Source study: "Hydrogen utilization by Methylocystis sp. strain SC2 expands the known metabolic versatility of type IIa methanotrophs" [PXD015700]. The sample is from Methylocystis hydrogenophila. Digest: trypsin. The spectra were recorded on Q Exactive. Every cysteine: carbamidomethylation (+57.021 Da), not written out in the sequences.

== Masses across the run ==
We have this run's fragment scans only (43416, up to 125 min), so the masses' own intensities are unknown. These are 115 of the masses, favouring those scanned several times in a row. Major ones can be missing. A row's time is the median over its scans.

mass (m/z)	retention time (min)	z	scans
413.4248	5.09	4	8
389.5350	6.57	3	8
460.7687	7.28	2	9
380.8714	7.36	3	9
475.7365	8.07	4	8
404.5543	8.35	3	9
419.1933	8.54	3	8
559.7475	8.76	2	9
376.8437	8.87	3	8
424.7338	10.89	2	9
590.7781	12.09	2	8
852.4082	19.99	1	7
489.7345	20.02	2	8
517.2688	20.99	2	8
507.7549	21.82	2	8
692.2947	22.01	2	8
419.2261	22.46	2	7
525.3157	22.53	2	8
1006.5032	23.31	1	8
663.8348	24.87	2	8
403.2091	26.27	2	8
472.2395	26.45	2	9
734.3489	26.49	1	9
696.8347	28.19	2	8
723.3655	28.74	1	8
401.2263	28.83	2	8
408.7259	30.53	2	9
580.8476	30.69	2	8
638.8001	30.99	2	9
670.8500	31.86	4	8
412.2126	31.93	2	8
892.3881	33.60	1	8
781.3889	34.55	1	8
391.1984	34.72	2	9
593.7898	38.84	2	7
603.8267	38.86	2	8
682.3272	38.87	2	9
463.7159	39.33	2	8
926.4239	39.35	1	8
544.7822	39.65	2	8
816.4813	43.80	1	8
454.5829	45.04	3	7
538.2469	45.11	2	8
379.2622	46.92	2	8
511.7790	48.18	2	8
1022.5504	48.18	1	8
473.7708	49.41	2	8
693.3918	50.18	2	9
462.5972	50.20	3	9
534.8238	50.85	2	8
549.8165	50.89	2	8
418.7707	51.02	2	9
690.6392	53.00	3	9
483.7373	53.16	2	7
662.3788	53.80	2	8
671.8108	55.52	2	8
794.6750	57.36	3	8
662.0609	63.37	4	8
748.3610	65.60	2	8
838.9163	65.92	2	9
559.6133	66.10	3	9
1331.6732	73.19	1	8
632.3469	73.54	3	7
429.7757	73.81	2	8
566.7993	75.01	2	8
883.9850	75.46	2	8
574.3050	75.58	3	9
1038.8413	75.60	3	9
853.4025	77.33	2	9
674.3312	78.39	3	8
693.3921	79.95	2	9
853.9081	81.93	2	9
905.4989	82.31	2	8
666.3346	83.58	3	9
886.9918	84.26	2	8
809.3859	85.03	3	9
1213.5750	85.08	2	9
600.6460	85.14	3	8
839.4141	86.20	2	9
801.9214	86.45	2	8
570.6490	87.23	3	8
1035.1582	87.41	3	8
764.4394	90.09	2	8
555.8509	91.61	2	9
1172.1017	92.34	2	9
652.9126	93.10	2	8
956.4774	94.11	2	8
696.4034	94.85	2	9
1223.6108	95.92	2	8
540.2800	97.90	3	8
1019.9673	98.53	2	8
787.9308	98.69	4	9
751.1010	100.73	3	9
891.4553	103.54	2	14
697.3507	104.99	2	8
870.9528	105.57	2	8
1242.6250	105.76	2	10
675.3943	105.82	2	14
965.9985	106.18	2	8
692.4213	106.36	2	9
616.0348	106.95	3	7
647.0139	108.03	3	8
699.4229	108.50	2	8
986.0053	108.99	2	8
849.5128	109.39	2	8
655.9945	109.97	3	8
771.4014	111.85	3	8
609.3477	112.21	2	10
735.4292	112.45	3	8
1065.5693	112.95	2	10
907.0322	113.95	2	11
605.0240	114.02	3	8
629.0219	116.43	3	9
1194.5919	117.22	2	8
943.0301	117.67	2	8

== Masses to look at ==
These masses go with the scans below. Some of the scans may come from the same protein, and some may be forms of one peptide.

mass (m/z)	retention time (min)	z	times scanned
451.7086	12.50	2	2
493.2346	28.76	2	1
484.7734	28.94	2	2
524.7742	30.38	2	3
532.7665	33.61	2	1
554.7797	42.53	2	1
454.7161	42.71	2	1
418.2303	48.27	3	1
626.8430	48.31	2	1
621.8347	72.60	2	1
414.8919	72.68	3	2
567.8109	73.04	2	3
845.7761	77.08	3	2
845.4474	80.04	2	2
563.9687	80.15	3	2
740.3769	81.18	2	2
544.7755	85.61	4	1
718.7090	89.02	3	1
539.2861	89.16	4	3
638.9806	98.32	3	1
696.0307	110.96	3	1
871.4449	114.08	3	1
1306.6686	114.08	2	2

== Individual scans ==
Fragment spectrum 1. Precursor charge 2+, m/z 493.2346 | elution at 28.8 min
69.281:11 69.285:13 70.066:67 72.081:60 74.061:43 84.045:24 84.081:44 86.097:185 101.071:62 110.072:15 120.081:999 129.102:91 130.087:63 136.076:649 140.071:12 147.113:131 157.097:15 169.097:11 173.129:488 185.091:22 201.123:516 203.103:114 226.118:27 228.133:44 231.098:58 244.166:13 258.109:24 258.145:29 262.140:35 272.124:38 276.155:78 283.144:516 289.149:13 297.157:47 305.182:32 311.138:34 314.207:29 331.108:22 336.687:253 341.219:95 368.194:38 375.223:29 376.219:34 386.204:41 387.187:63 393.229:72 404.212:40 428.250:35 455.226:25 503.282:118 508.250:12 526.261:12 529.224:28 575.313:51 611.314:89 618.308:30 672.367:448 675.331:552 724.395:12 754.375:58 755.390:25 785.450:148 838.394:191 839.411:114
ID: FYGDVQEK
Match confidence: 99%
Alternatives: none
Source protein: M3 family oligoendopeptidase (F7D13_13040, A0ABX6EJC2, Methylocystis rosea)
Labelled peaks: 147.11 -> y1, 276.16 -> y2, 404.21 -> y3, 503.28 -> y4, 618.31 -> y5, 675.33 -> y6, 838.39 -> y7, 311.14 -> b2, 129.10 -> y1-H2O, 130.09 -> y1-NH3, 258.15 -> y2-H2O, 386.20 -> y3-H2O, 387.19 -> y3-NH3, 283.14 -> a2, 228.13 -> int. VQ, 258.11 -> int. QE, 272.12 -> int. GDV, 72.08 -> immonium V, 84.05 -> immonium E-H2O, 84.08 -> immonium K-NH3, 101.07 -> immonium Q, 120.08 -> immonium F, 136.08 -> immonium Y
Probable co-eluting peptide: TVLPAQASAK/2 at m/z 493.29, with 201.12 -> b2, 305.18 -> y3, 314.21 -> b3, 376.22 -> y4, 575.31 -> y6, 672.37 -> y7, 785.45 -> y8

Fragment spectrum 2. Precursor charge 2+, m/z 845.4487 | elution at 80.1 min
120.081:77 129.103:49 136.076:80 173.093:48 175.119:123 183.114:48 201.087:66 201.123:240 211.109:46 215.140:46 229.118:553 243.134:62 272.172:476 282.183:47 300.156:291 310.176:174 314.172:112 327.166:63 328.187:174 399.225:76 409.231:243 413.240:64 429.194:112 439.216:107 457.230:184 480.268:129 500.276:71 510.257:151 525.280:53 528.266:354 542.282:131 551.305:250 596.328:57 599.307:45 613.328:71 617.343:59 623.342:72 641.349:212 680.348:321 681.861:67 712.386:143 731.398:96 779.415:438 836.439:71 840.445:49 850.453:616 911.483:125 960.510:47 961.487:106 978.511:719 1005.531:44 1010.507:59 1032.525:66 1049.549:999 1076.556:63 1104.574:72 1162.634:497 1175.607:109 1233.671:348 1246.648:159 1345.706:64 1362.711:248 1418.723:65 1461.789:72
ID: EVVEALAQAVEAAHPR
Match confidence: 99%
Alternatives: none
Source protein: M3 family oligoendopeptidase (F7D13_13040, A0ABX6EJC2, Methylocystis rosea)
Labelled peaks: 175.12 -> y1, 272.17 -> y2, 409.23 -> y3, 480.27 -> y4, 551.31 -> y5, 680.35 -> y6, 779.42 -> y7, 850.45 -> y8, 978.51 -> y9, 1049.55 -> y10, 525.28 -> y10++, 1162.63 -> y11, 1233.67 -> y12, 617.34 -> y12++, 1362.71 -> y13, 681.86 -> y13++, 1461.79 -> y14, 731.40 -> y14++, 229.12 -> b2, 328.19 -> b3, 457.23 -> b4, 528.27 -> b5, 641.35 -> b6, 712.39 -> b7, 840.45 -> b8, 911.48 -> b9, 1418.72 -> b14, 960.51 -> y9-H2O, 961.49 -> y9-NH3, 1032.53 -> y10-NH3, 211.11 -> b2-H2O, 310.18 -> b3-H2O, 439.22 -> b4-H2O, 510.26 -> b5-H2O, 623.34 -> b6-H2O, 201.12 -> a2, 836.44 -> p-H2O++, 201.09 -> int. EA, 300.16 -> int. VEA, 314.17 -> int. EAL, 399.23 -> int. VVEA, 413.24 -> int. VEAL
Probable co-eluting peptide: TATAVAATDVELLCVR/2 at m/z 845.45, with 173.09 -> b2, 1104.57 -> y9, 1175.61 -> y10, 1246.65 -> y11, 1345.71 -> y12

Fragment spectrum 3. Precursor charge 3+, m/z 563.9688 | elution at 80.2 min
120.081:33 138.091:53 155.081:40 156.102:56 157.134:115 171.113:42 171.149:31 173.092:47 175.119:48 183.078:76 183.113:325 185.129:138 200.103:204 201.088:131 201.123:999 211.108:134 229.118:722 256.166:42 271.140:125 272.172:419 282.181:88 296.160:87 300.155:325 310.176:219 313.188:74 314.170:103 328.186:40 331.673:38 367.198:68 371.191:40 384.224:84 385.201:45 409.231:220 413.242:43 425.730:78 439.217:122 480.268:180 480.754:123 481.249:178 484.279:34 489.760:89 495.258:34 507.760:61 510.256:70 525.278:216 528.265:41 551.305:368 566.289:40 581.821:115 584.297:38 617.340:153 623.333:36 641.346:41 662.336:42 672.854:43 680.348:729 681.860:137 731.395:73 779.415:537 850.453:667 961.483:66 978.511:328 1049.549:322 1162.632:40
Same neutral mass as scan 2, in a different charge state and at about the same time. Recurring here: that scan's y8, y9, y10, y10++, y11, y12++, y13++ and y14++.
ID: EVVEALAQAVEAAHPR
Match confidence: 99%
Alternatives: none
Source protein: M3 family oligoendopeptidase (F7D13_13040, A0ABX6EJC2, Methylocystis rosea)
Labelled peaks: 175.12 -> y1, 272.17 -> y2, 409.23 -> y3, 480.27 -> y4, 551.31 -> y5, 680.35 -> y6, 779.42 -> y7, 850.45 -> y8, 425.73 -> y8++, 978.51 -> y9, 489.76 -> y9++, 1049.55 -> y10, 525.28 -> y10++, 1162.63 -> y11, 581.82 -> y11++, 617.34 -> y12++, 681.86 -> y13++, 731.40 -> y14++, 229.12 -> b2, 328.19 -> b3, 528.27 -> b5, 641.35 -> b6, 662.34 -> y6-H2O, 331.67 -> y6-H2O++, 961.48 -> y9-NH3, 480.75 -> y9-H2O++, 481.25 -> y9-NH3++, 672.85 -> y13-H2O++, 211.11 -> b2-H2O, 310.18 -> b3-H2O, 439.22 -> b4-H2O, 510.26 -> b5-H2O, 201.12 -> a2, 157.13 -> int. AL-CO, 171.11 -> int. AV, 173.09 -> int. EA-CO, 183.08 -> int. EA-H2O, 185.13 -> int. AL, 200.10 -> int. AQ, 201.09 -> int. EA, 256.17 -> int. ALA, 271.14 -> int. AQA, 296.16 -> int. EAL-H2O, 300.16 -> int. VEA, 313.19 -> int. LAQ, 314.17 -> int. EAL, 371.19 -> int. AVEA, 384.22 -> int. ALAQ, 413.24 -> int. VEAL

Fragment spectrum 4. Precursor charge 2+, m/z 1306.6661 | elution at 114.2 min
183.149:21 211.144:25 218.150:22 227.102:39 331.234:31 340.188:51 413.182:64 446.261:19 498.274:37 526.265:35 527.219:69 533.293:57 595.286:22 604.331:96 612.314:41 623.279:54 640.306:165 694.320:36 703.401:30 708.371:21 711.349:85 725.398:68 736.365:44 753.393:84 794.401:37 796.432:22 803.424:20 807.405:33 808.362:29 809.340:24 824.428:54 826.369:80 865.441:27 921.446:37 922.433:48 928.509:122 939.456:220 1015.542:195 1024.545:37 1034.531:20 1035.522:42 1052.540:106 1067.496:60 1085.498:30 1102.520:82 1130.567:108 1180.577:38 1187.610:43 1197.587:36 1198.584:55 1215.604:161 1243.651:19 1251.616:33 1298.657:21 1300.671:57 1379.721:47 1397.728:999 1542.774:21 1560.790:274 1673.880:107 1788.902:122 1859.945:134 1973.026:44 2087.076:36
ID: no confident match

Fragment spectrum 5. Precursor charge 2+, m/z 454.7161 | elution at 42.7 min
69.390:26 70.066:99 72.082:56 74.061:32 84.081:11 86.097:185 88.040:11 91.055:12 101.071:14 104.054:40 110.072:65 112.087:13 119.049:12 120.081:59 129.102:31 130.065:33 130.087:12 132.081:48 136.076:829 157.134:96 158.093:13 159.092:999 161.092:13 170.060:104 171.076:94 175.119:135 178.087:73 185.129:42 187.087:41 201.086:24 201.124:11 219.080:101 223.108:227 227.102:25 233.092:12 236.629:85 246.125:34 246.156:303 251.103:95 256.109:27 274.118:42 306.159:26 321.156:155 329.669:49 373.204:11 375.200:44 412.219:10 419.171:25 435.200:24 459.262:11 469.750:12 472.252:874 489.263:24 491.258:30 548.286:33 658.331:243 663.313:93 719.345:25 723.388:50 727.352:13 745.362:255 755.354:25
ID: YSWPEAR
Match confidence: 99%
Alternatives: none
Source protein: M3 family oligoendopeptidase (F7D13_13040, A0ABX6EJC2, Methylocystis rosea)
Labelled peaks: 175.12 -> y1, 246.16 -> y2, 375.20 -> y3, 472.25 -> y4, 236.63 -> y4++, 658.33 -> y5, 329.67 -> y5++, 745.36 -> y6, 251.10 -> b2, 158.09 -> y1-NH3, 321.16 -> y5-NH3++, 727.35 -> y6-H2O, 233.09 -> b2-H2O, 419.17 -> b3-H2O, 223.11 -> a2, 201.09 -> int. EA, 227.10 -> int. PE, 246.13 -> int. SW-CO, 256.11 -> int. SW-H2O, 274.12 -> int. SW, 70.07 -> immonium P, 112.09 -> immonium R-NH3, 136.08 -> immonium Y, 159.09 -> immonium W

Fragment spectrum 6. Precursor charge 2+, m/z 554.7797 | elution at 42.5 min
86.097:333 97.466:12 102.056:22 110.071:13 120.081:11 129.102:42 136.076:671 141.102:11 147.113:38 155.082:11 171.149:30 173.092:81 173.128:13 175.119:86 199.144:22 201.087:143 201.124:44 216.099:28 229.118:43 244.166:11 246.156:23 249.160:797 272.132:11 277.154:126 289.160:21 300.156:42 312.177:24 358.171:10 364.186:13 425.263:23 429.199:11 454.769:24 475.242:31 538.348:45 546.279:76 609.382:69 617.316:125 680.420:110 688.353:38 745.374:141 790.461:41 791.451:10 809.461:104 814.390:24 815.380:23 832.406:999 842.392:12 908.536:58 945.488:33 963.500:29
ID: YISGAAAWNR
Match confidence: 99%
Alternatives: none
Source protein: M3 family oligoendopeptidase (F7D13_13040, A0ABX6EJC2, Methylocystis rosea)
Labelled peaks: 175.12 -> y1, 289.16 -> y2, 475.24 -> y3, 546.28 -> y4, 617.32 -> y5, 688.35 -> y6, 745.37 -> y7, 832.41 -> y8, 945.49 -> y9, 277.15 -> b2, 364.19 -> b3, 272.13 -> y2-NH3, 814.39 -> y8-H2O, 815.38 -> y8-NH3, 249.16 -> a2, 173.13 -> int. IS-CO, 201.12 -> int. IS, 216.10 -> int. SGA, 86.10 -> immonium L/I, 136.08 -> immonium Y

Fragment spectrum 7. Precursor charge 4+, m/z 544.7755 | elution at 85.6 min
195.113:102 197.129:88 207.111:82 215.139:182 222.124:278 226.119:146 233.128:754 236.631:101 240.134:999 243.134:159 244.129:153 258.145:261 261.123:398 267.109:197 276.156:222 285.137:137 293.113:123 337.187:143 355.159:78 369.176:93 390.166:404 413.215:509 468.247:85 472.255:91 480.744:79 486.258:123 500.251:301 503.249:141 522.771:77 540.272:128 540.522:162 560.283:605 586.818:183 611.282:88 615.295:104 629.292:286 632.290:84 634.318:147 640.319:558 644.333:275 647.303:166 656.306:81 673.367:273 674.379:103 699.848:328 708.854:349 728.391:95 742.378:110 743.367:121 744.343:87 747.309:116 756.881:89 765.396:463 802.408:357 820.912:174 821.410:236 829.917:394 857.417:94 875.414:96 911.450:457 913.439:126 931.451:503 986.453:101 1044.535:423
ID: EKPYELEDKLEELFHEK
Match confidence: 99%
Alternatives: none
Source protein: M3 family oligoendopeptidase (F7D13_13040, A0ABX6EJC2, Methylocystis rosea)
Labelled peaks: 276.16 -> y2, 413.22 -> y3, 207.11 -> y3++, 560.28 -> y4, 673.37 -> y5, 337.19 -> y5++, 802.41 -> y6, 931.45 -> y7, 1044.54 -> y8, 522.77 -> y8++, 586.82 -> y9++, 644.33 -> y10++, 708.85 -> y11++, 765.40 -> y12++, 829.92 -> y13++, 911.45 -> y14++, 640.32 -> y15+++, 258.15 -> b2, 647.30 -> b5, 634.32 -> b15+++, 913.44 -> y7-H2O, 699.85 -> y11-H2O++, 756.88 -> y12-NH3++, 820.91 -> y13-H2O++, 821.41 -> y13-NH3++, 240.13 -> b2-H2O, 500.25 -> b4-H2O, 629.29 -> b5-H2O, 742.38 -> b6-H2O, 743.37 -> b6-NH3, 986.45 -> b8-H2O, 540.27 -> p-H2O++++, 540.52 -> p-NH3++++, 215.14 -> int. EL-CO, 233.13 -> int. PY-CO, 243.13 -> int. EL, 244.13 -> int. DK, 261.12 -> int. PY, 267.11 -> int. HE, 285.14 -> int. FH, 293.11 -> int. YE, 390.17 -> int. PYE, 486.26 -> int. LEDK, 503.25 -> int. PYEL, 632.29 -> int. PYELE

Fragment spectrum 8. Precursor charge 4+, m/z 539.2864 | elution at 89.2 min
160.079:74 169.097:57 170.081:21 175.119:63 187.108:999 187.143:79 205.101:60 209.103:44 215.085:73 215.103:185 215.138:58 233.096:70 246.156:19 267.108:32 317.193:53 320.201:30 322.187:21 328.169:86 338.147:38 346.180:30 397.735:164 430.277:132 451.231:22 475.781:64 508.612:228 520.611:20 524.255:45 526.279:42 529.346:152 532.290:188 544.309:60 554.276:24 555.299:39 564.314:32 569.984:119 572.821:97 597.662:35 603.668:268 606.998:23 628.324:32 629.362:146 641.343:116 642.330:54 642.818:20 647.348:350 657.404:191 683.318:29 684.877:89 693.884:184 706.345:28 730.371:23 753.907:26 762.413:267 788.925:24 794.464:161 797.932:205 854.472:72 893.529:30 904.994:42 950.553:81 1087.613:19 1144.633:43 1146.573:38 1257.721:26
ID: DVMTLAHELGHGVHQVLAAR
Match confidence: 99%
Alternatives: none
Source protein: M3 family oligoendopeptidase (F7D13_13040, A0ABX6EJC2, Methylocystis rosea)
Labelled peaks: 175.12 -> y1, 246.16 -> y2, 317.19 -> y3, 430.28 -> y4, 529.35 -> y5, 657.40 -> y6, 794.46 -> y7, 397.74 -> y7++, 893.53 -> y8, 950.55 -> y9, 475.78 -> y9++, 1087.61 -> y10, 544.31 -> y10++, 1144.63 -> y11, 572.82 -> y11++, 1257.72 -> y12, 629.36 -> y12++, 693.88 -> y13++, 762.41 -> y14++, 508.61 -> y14+++, 797.93 -> y15++, 532.29 -> y15+++, 854.47 -> y16++, 569.98 -> y16+++, 904.99 -> y17++, 603.67 -> y17+++, 647.35 -> y18+++, 215.10 -> b2, 684.88 -> y13-H2O++, 753.91 -> y14-NH3++, 788.93 -> y15-H2O++, 187.11 -> a2, 187.14 -> int. TL-CO, 205.10 -> int. MT-CO, 209.10 -> int. AH, 215.09 -> int. MT-H2O, 215.14 -> int. TL, 233.10 -> int. MT, 267.11 -> int. HE, 322.19 -> int. LAH, 328.17 -> int. MTL-H2O, 338.15 -> int. AHE, 346.18 -> int. MTL, 451.23 -> int. LAHE

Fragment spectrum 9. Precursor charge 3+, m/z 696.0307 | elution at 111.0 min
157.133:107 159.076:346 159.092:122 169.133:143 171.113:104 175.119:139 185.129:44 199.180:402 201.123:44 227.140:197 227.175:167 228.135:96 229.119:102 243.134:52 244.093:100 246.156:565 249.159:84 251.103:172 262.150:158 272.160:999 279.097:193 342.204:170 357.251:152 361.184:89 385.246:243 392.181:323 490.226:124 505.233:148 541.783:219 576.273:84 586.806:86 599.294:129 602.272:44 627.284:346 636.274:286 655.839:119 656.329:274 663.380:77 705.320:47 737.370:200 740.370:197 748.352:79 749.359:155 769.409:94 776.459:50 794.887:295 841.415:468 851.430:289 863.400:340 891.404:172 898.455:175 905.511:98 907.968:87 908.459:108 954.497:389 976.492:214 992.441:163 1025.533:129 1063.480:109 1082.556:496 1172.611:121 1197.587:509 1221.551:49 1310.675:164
ID: VAGEELAIEPVLNLMQDSR selected as M+2
Match confidence: 99%
Alternatives: none
Source protein: M3 family oligoendopeptidase (F7D13_13040, A0ABX6EJC2, Methylocystis rosea)
Labelled peaks: 175.12 -> y1, 262.15 -> y2, 505.23 -> y4, 636.27 -> y5, 749.36 -> y6, 863.40 -> y7, 976.49 -> y8, 1172.61 -> y10, 586.81 -> y10++, 171.11 -> b2, 228.14 -> b3, 599.29 -> b6

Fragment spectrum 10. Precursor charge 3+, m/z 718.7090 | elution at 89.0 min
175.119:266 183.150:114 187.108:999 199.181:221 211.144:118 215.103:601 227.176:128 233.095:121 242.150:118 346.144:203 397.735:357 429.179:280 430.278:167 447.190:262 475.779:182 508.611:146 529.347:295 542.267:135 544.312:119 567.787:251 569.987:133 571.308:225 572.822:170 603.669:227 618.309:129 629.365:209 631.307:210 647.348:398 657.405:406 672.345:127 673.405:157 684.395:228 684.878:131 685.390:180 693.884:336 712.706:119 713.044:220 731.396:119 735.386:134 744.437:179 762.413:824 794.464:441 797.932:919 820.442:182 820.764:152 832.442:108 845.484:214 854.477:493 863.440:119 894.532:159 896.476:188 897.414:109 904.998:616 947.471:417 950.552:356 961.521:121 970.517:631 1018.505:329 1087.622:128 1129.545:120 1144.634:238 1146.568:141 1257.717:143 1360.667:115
Same neutral mass as scan 8, in a different charge state and at about the same time. Shared peaks include scan 8's y12++, y13++, y14++, y15++, y16++, y17++, y17+++ and y18+++.
ID: DVMTLAHELGHGVHQVLAAR
Match confidence: 99%
Alternatives: none
Source protein: M3 family oligoendopeptidase (F7D13_13040, A0ABX6EJC2, Methylocystis rosea)
Labelled peaks: 175.12 -> y1, 430.28 -> y4, 529.35 -> y5, 657.41 -> y6, 794.46 -> y7, 397.74 -> y7++, 950.55 -> y9, 475.78 -> y9++, 1087.62 -> y10, 544.31 -> y10++, 1144.63 -> y11, 572.82 -> y11++, 1257.72 -> y12, 629.37 -> y12++, 693.88 -> y13++, 762.41 -> y14++, 797.93 -> y15++, 854.48 -> y16++, 905.00 -> y17++, 603.67 -> y17+++, 970.52 -> y18++, 647.35 -> y18+++, 215.10 -> b2, 346.14 -> b3, 447.19 -> b4, 631.31 -> b6, 897.41 -> b8, 1360.67 -> b13, 684.88 -> y13-H2O++, 961.52 -> y18-H2O++, 429.18 -> b4-H2O, 542.27 -> b5-H2O, 187.11 -> a2, 712.71 -> p-H2O+++, 713.04 -> p-NH3+++, 233.10 -> int. MT

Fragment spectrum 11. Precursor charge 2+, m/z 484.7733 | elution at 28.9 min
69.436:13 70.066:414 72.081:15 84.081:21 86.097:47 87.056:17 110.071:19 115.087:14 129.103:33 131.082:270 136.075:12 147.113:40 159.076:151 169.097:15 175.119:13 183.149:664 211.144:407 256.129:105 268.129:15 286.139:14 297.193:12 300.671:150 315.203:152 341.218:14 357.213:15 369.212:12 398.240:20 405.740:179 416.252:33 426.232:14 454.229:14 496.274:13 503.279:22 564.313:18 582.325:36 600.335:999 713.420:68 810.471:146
ID: SAPLPSTPAK
Match confidence: 99%
Alternatives: none
Source protein: M3 family oligoendopeptidase (F7D13_13040, A0ABX6EJC2, Methylocystis rosea)
Labelled peaks: 147.11 -> y1, 315.20 -> y3, 416.25 -> y4, 503.28 -> y5, 600.34 -> y6, 300.67 -> y6++, 713.42 -> y7, 357.21 -> y7++, 810.47 -> y8, 405.74 -> y8++, 159.08 -> b2, 256.13 -> b3, 369.21 -> b4, 129.10 -> y1-H2O, 297.19 -> y3-H2O, 398.24 -> y4-H2O, 582.33 -> y6-H2O, 131.08 -> a2, 341.22 -> a4, 169.10 -> int. AP, 183.15 -> int. PL-CO, 211.14 -> int. PL, 268.13 -> int. PST-H2O, 286.14 -> int. PST, 454.23 -> int. PSTPA, 496.27 -> int. PLPST, 70.07 -> immonium P, 84.08 -> immonium K-NH3, 86.10 -> immonium L/I

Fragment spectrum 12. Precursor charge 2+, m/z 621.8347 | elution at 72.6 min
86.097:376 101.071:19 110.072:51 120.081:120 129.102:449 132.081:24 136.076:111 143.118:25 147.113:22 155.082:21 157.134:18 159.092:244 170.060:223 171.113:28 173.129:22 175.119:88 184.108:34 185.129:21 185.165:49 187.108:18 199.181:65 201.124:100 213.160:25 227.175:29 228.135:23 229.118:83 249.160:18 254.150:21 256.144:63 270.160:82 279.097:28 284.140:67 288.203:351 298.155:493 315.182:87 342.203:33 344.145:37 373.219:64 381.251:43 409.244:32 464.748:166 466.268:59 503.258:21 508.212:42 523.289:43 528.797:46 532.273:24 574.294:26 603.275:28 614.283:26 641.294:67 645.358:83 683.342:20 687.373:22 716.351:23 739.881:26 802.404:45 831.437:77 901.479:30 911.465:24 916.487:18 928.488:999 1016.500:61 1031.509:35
ID: WKPWLEDIR
Match confidence: 99%
Alternatives: none
Source protein: M3 family oligoendopeptidase (F7D13_13040, A0ABX6EJC2, Methylocystis rosea)
Labelled peaks: 175.12 -> y1, 288.20 -> y2, 532.27 -> y4, 645.36 -> y5, 831.44 -> y6, 928.49 -> y7, 464.75 -> y7++, 528.80 -> y8++, 315.18 -> b2, 911.47 -> y7-NH3, 298.16 -> b2-NH3, 201.12 -> int. DI-CO, 229.12 -> int. DI, 256.14 -> int. PW-CO, 284.14 -> int. PW, 641.29 -> int. PWLED, 86.10 -> immonium L/I, 159.09 -> immonium W

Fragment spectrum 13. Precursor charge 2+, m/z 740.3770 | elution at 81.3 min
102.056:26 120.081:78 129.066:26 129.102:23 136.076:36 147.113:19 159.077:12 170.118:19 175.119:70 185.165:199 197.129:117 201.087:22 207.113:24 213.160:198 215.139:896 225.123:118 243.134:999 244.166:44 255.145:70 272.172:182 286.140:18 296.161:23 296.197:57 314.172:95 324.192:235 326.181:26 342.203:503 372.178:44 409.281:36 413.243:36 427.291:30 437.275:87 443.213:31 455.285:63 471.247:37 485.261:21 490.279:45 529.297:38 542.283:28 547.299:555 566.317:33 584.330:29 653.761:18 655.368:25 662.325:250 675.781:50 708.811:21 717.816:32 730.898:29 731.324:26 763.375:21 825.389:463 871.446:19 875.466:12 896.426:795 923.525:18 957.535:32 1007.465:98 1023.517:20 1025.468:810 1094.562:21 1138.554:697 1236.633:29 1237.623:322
ID: EIVLEAYDGFAPR
Match confidence: 99%
Alternatives: none
Source protein: M3 family oligoendopeptidase (F7D13_13040, A0ABX6EJC2, Methylocystis rosea)
Labelled peaks: 175.12 -> y1, 272.17 -> y2, 490.28 -> y4, 547.30 -> y5, 662.33 -> y6, 825.39 -> y7, 896.43 -> y8, 1025.47 -> y9, 1138.55 -> y10, 1237.62 -> y11, 243.13 -> b2, 342.20 -> b3, 455.29 -> b4, 584.33 -> b5, 655.37 -> b6, 255.15 -> y2-NH3, 326.18 -> y3-NH3, 1007.47 -> y9-H2O, 225.12 -> b2-H2O, 324.19 -> b3-H2O, 437.28 -> b4-H2O, 566.32 -> b5-H2O, 102.06 -> a1, 215.14 -> a2, 427.29 -> a4, 185.17 -> int. IV-CO, 201.09 -> int. EA, 213.16 -> int. IV, 296.16 -> int. LEA-H2O, 314.17 -> int. LEA, 120.08 -> immonium F, 136.08 -> immonium Y

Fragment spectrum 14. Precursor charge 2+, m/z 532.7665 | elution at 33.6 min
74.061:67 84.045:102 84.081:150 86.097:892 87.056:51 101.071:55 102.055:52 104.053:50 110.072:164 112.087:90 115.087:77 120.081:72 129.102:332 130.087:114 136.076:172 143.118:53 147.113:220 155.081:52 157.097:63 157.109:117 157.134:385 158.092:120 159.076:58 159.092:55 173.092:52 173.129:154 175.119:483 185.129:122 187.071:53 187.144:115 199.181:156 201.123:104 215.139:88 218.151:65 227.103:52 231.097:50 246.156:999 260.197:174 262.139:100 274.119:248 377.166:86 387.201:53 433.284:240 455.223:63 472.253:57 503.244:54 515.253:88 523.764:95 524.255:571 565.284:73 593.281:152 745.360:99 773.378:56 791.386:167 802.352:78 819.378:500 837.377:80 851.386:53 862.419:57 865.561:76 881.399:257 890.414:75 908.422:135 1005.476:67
Against scan 5, the neutral mass is about 156.10 Da heavier. The peaks in common include scan 5's y1, y2, y4 and y6.
ID: RYSWPEAR
Match confidence: 99%
Alternatives: none
Source protein: M3 family oligoendopeptidase (F7D13_13040, A0ABX6EJC2, Methylocystis rosea)
Labelled peaks: 175.12 -> y1, 246.16 -> y2, 472.25 -> y4, 745.36 -> y6, 908.42 -> y7, 593.28 -> b4, 819.38 -> b6, 890.41 -> b7, 157.11 -> y1-H2O, 158.09 -> y1-NH3, 455.22 -> y4-NH3, 802.35 -> b6-NH3, 565.28 -> a4, 791.39 -> a6, 862.42 -> a7, 523.76 -> p-H2O++, 524.26 -> p-NH3++, 84.05 -> immonium E-H2O, 102.06 -> immonium E, 112.09 -> immonium R-NH3, 136.08 -> immonium Y, 159.09 -> immonium W

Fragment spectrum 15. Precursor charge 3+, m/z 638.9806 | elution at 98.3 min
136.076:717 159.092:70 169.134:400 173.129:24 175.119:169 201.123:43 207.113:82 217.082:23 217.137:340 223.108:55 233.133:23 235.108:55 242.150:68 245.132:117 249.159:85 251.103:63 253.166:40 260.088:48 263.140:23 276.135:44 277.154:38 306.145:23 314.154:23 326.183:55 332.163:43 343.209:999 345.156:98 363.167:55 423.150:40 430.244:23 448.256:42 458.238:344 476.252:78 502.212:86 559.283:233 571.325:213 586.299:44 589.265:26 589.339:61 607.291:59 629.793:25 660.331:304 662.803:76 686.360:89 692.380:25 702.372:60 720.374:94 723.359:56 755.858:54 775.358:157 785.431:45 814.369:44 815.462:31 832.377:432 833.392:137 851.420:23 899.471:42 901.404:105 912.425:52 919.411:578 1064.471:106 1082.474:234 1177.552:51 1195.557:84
ID: LMSFAGLLYSGDTTDPAR
Match confidence: 99%
Alternatives: none
Source protein: M3 family oligoendopeptidase (F7D13_13040, A0ABX6EJC2, Methylocystis rosea)
Labelled peaks: 175.12 -> y1, 343.21 -> y3, 458.24 -> y4, 559.28 -> y5, 660.33 -> y6, 775.36 -> y7, 832.38 -> y8, 919.41 -> y9, 1082.47 -> y10, 1195.56 -> y11, 245.13 -> b2, 332.16 -> b3, 607.29 -> b6, 720.37 -> b7, 326.18 -> y3-NH3, 814.37 -> y8-H2O, 901.40 -> y9-H2O, 1064.47 -> y10-H2O, 1177.55 -> y11-H2O, 314.15 -> b3-H2O, 217.14 -> a2, 692.38 -> a7, 207.11 -> int. SF-CO, 217.08 -> int. DT, 223.11 -> int. YS-CO, 235.11 -> int. SF, 242.15 -> int. AGL, 249.16 -> int. LY-CO, 251.10 -> int. YS, 260.09 -> int. SGD, 276.14 -> int. FAG, 277.15 -> int. LY, 306.15 -> int. SFA, 363.17 -> int. SFAG, 423.15 -> int. YSGD, 136.08 -> immonium Y

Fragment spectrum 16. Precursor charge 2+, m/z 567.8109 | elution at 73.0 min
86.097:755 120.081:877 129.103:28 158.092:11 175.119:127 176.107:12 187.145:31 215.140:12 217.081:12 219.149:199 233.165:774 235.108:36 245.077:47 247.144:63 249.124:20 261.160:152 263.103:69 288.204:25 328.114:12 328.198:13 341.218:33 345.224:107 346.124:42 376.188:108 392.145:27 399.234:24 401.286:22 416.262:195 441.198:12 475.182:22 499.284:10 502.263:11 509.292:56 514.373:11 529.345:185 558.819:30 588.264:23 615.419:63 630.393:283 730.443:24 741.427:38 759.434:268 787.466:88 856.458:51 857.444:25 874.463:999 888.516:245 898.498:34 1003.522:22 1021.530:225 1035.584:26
ID: unknown

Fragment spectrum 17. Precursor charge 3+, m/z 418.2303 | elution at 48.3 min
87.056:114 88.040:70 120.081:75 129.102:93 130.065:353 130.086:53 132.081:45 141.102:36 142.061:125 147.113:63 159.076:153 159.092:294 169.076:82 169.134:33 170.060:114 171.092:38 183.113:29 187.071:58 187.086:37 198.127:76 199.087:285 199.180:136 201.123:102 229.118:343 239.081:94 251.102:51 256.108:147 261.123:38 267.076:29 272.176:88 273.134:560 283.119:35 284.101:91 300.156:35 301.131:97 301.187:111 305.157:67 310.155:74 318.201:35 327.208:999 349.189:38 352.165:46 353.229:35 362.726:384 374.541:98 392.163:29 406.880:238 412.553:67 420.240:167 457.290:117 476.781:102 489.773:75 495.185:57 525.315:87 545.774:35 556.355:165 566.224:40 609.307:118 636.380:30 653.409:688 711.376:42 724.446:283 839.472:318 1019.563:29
ID: NWIDAPVRPGK
Match confidence: 99%
Alternatives: none
Source protein: M3 family oligoendopeptidase (F7D13_13040, A0ABX6EJC2, Methylocystis rosea)
Labelled peaks: 147.11 -> y1, 301.19 -> y3, 457.29 -> y4, 556.36 -> y5, 653.41 -> y6, 327.21 -> y6++, 724.45 -> y7, 362.73 -> y7++, 839.47 -> y8, 420.24 -> y8++, 476.78 -> y9++, 301.13 -> b2, 129.10 -> y1-H2O, 130.09 -> y1-NH3, 636.38 -> y6-NH3, 283.12 -> b2-H2O, 284.10 -> b2-NH3, 87.06 -> a1, 273.13 -> a2, 412.55 -> p-NH3+++, 159.08 -> int. DA-CO, 187.07 -> int. DA, 201.12 -> int. ID-CO, 229.12 -> int. ID, 300.16 -> int. IDA, 353.23 -> int. PVR, 88.04 -> immonium D, 159.09 -> immonium W

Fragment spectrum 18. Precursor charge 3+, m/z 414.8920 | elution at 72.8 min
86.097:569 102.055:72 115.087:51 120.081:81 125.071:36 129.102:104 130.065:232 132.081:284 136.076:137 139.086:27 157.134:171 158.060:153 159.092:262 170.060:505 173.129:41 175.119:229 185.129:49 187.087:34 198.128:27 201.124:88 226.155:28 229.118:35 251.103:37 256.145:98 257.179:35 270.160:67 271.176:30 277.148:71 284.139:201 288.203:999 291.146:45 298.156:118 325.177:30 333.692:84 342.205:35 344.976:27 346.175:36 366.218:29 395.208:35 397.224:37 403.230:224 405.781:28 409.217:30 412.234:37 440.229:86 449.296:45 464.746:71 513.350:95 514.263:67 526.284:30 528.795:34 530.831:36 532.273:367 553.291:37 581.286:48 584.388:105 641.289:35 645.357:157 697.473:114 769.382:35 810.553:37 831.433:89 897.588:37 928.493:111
Same neutral mass as scan 12, in a different charge state and at about the same time. Recurring here: scan 12's y1, y2, y4, y5, y6, y7, y7++ and y8++.
ID: WKPWLEDIR
Match confidence: 99%
Alternatives: none
Source protein: M3 family oligoendopeptidase (F7D13_13040, A0ABX6EJC2, Methylocystis rosea)
Labelled peaks: 175.12 -> y1, 288.20 -> y2, 403.23 -> y3, 532.27 -> y4, 645.36 -> y5, 831.43 -> y6, 928.49 -> y7, 464.75 -> y7++, 528.80 -> y8++, 412.23 -> b3, 271.18 -> y2-NH3, 514.26 -> y4-H2O, 298.16 -> b2-NH3, 395.21 -> b3-NH3, 581.29 -> b4-NH3, 291.15 -> b4-NH3++, 409.22 -> p-NH3+++, 201.12 -> int. DI-CO, 226.16 -> int. KP, 229.12 -> int. DI, 256.15 -> int. PW-CO, 284.14 -> int. PW, 397.22 -> int. PWL, 641.29 -> int. PWLED, 86.10 -> immonium L/I, 102.06 -> immonium E, 159.09 -> immonium W
Probable co-eluting peptide: ALYSLLAPIKR/3 at m/z 415.60, with 185.13 -> b2, 513.35 -> y4, 584.39 -> y5, 697.47 -> y6, 810.55 -> y7, 897.59 -> y8

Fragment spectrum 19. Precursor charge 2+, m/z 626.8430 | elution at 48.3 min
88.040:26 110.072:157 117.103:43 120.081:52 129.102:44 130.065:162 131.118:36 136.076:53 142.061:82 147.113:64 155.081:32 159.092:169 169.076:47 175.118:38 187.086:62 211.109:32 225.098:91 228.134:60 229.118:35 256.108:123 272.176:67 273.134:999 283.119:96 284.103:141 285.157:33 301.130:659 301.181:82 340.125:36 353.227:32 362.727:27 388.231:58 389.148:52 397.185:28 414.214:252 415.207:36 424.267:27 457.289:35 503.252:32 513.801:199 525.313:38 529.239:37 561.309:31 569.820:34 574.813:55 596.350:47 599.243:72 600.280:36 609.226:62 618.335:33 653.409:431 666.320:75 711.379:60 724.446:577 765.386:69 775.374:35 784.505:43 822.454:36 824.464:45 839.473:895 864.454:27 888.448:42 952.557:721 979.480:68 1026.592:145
Same neutral mass as scan 17, at another charge and at about the same time. Recurring here: that scan's b2, y1, y4, y6, y7, y7++ and y8.
ID: NWIDAPVRPGK
Match confidence: 99%
Alternatives: none
Source protein: M3 family oligoendopeptidase (F7D13_13040, A0ABX6EJC2, Methylocystis rosea)
Labelled peaks: 147.11 -> y1, 457.29 -> y4, 653.41 -> y6, 724.45 -> y7, 362.73 -> y7++, 839.47 -> y8, 952.56 -> y9, 569.82 -> y10++, 301.13 -> b2, 414.21 -> b3, 529.24 -> b4, 600.28 -> b5, 129.10 -> y1-H2O, 822.45 -> y8-NH3, 561.31 -> y10-NH3++, 283.12 -> b2-H2O, 284.10 -> b2-NH3, 397.19 -> b3-NH3, 273.13 -> a2, 618.34 -> p-NH3++, 155.08 -> int. PG, 229.12 -> int. ID, 353.23 -> int. PVR, 424.27 -> int. APVR, 88.04 -> immonium D, 159.09 -> immonium W

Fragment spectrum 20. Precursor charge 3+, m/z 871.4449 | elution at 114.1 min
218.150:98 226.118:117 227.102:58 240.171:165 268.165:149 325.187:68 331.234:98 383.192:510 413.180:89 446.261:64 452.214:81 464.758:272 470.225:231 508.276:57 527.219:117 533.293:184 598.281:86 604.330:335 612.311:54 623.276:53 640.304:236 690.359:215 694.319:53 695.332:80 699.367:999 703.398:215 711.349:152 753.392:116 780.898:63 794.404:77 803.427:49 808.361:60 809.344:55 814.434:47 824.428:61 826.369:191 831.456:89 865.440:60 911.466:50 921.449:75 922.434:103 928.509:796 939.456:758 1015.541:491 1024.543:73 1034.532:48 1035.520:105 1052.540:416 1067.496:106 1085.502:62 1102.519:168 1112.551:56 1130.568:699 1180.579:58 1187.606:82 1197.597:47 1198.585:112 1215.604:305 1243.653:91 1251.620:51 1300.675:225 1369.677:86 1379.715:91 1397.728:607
ID: none found

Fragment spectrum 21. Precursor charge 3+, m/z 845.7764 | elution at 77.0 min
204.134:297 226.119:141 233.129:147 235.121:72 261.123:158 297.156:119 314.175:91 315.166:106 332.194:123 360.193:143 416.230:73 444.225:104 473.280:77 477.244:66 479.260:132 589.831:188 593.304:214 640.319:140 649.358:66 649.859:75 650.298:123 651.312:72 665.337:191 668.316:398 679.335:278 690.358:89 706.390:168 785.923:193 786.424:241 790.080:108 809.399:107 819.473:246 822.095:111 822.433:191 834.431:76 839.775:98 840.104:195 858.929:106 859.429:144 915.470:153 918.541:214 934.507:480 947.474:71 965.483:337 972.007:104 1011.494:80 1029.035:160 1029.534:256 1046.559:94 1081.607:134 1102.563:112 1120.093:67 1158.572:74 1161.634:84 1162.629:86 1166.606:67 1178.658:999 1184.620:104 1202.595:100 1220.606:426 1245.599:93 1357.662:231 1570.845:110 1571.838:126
ID: APGAFSHPTVPSAHPYVLLNFQGK
Match confidence: 98%
Alternatives: none
Source protein: M3 family oligoendopeptidase (F7D13_13040, A0ABX6EJC2, Methylocystis rosea)
Labelled peaks: 204.13 -> y2, 332.19 -> y3, 479.26 -> y4, 593.30 -> y5, 706.39 -> y6, 819.47 -> y7, 918.54 -> y8, 1081.61 -> y9, 1178.66 -> y10, 589.83 -> y10++, 1570.85 -> y14, 785.92 -> y14++, 934.51 -> y17++, 1046.56 -> y19++, 1120.09 -> y20++, 822.10 -> y23+++, 226.12 -> b3, 297.16 -> b4, 444.23 -> b5, 668.32 -> b7, 965.48 -> b10, 1220.61 -> b13, 1357.66 -> b14, 679.34 -> b14++, 809.40 -> b16++, 858.93 -> b17++, 915.47 -> b18++, 972.01 -> b19++, 1029.04 -> b20++, 1102.56 -> b21++, 1166.61 -> b22++, 315.17 -> y3-NH3, 1161.63 -> y10-NH3, 650.30 -> b7-H2O, 947.47 -> b10-H2O, 1202.60 -> b13-H2O, 416.23 -> a5, 640.32 -> a7, 839.78 -> p-H2O+++, 840.10 -> p-NH3+++, 233.13 -> int. PY-CO, 235.12 -> int. HP, 261.12 -> int. PY, 360.19 -> int. PYV, 473.28 -> int. PYVL, 786.42 -> y14++ iso1, 822.43 -> y23+++ iso1, 859.43 -> b17++ iso1, 1029.53 -> b20++ iso1, 1162.63 -> y10-NH3 iso1, 1571.84 -> y14 iso1

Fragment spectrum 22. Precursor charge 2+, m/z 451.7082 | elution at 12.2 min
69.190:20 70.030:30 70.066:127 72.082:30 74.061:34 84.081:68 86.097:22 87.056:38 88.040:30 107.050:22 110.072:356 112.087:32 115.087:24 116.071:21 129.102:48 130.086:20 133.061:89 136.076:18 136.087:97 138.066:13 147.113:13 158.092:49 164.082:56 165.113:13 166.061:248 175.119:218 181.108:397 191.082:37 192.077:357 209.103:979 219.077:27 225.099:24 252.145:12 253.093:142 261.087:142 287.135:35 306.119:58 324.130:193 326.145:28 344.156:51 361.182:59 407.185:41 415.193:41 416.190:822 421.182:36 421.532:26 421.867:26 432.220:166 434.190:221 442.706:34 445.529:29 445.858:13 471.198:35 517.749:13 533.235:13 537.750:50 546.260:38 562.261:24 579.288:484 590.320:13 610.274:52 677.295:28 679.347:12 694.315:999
ID: AHDGFAER
Match confidence: 85%
Alternatives: none
Source protein: a variant or close relative of M3 family oligoendopeptidase (F7D13_13040, A0ABX6EJC2, Methylocystis rosea)
Labelled peaks: 175.12 -> y1, 579.29 -> y5, 694.32 -> y6, 416.19 -> y7++, 209.10 -> b2, 324.13 -> b3, 191.08 -> b4++, 158.09 -> y1-NH3, 287.14 -> y2-NH3, 562.26 -> y5-NH3, 677.30 -> y6-NH3, 407.19 -> y7-H2O++, 306.12 -> b3-H2O, 181.11 -> a2, 442.71 -> p-H2O++, 225.10 -> int. HD-CO, 253.09 -> int. HD, 88.04 -> immonium D, 110.07 -> immonium H, 112.09 -> immonium R-NH3

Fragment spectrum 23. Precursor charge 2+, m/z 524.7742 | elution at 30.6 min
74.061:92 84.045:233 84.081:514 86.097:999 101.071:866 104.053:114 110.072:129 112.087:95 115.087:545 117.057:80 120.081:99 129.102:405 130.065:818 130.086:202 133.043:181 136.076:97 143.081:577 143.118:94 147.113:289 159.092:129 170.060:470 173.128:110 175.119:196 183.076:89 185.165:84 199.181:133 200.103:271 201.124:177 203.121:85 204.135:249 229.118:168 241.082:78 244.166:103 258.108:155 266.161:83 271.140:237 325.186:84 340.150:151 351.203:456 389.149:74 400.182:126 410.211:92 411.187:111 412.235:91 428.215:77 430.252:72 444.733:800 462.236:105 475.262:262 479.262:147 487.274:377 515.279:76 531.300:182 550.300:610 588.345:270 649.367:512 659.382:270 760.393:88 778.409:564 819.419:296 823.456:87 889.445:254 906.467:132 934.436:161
ID: AAQEVAQFGK
Match confidence: 99%
Alternatives: none
Source protein: M3 family oligoendopeptidase (F7D13_13040, A0ABX6EJC2, Methylocystis rosea)
Labelled peaks: 147.11 -> y1, 204.14 -> y2, 351.20 -> y3, 479.26 -> y4, 550.30 -> y5, 649.37 -> y6, 325.19 -> y6++, 778.41 -> y7, 906.47 -> y8, 143.08 -> b2, 271.14 -> b3, 400.18 -> b4, 129.10 -> y1-H2O, 130.09 -> y1-NH3, 462.24 -> y4-NH3, 760.39 -> y7-H2O, 889.45 -> y8-NH3, 444.73 -> y8-H2O++, 115.09 -> a2, 428.22 -> int. AQEV, 84.05 -> immonium E-H2O, 84.08 -> immonium K-NH3, 101.07 -> immonium Q, 120.08 -> immonium F

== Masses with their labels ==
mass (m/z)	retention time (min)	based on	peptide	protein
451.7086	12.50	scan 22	AHDGFAER	a variant or close relative of M3 family oligoendopeptidase (A0ABX6EJC2)
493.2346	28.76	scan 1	FYGDVQEK	M3 family oligoendopeptidase (A0ABX6EJC2)
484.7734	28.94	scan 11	SAPLPSTPAK	M3 family oligoendopeptidase (A0ABX6EJC2)
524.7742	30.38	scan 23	AAQEVAQFGK	M3 family oligoendopeptidase (A0ABX6EJC2)
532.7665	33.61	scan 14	RYSWPEAR	M3 family oligoendopeptidase (A0ABX6EJC2)
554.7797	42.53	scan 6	YISGAAAWNR	M3 family oligoendopeptidase (A0ABX6EJC2)
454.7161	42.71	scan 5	YSWPEAR	M3 family oligoendopeptidase (A0ABX6EJC2)
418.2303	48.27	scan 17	NWIDAPVRPGK	M3 family oligoendopeptidase (A0ABX6EJC2)
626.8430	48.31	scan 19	NWIDAPVRPGK	M3 family oligoendopeptidase (A0ABX6EJC2)
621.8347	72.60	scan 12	WKPWLEDIR	M3 family oligoendopeptidase (A0ABX6EJC2)
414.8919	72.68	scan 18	WKPWLEDIR	M3 family oligoendopeptidase (A0ABX6EJC2)
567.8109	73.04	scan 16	unknown	-
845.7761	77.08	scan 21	APGAFSHPTVPSAHPYVLLNFQGK	M3 family oligoendopeptidase (A0ABX6EJC2)
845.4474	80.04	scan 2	EVVEALAQAVEAAHPR	M3 family oligoendopeptidase (A0ABX6EJC2)
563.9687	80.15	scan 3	EVVEALAQAVEAAHPR	M3 family oligoendopeptidase (A0ABX6EJC2)
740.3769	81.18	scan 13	EIVLEAYDGFAPR	M3 family oligoendopeptidase (A0ABX6EJC2)
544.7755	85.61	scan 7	EKPYELEDKLEELFHEK	M3 family oligoendopeptidase (A0ABX6EJC2)
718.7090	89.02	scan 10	DVMTLAHELGHGVHQVLAAR	M3 family oligoendopeptidase (A0ABX6EJC2)
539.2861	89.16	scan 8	DVMTLAHELGHGVHQVLAAR	M3 family oligoendopeptidase (A0ABX6EJC2)
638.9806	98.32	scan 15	LMSFAGLLYSGDTTDPAR	M3 family oligoendopeptidase (A0ABX6EJC2)
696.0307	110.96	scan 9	VAGEELAIEPVLNLMQDSR selected as M+2	M3 family oligoendopeptidase (A0ABX6EJC2)
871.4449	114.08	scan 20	unknown	-
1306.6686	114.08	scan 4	unknown	-

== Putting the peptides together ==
- Scans 1, 2, 3, 5, 6, 7, 8, 9, 10, 11, 12, 13, 14, 15, 17, 18, 19, 21, 22 and 23: 16 peptides of M3 family oligoendopeptidase (F7D13_13040, A0ABX6EJC2, Methylocystis rosea) or of its close relatives.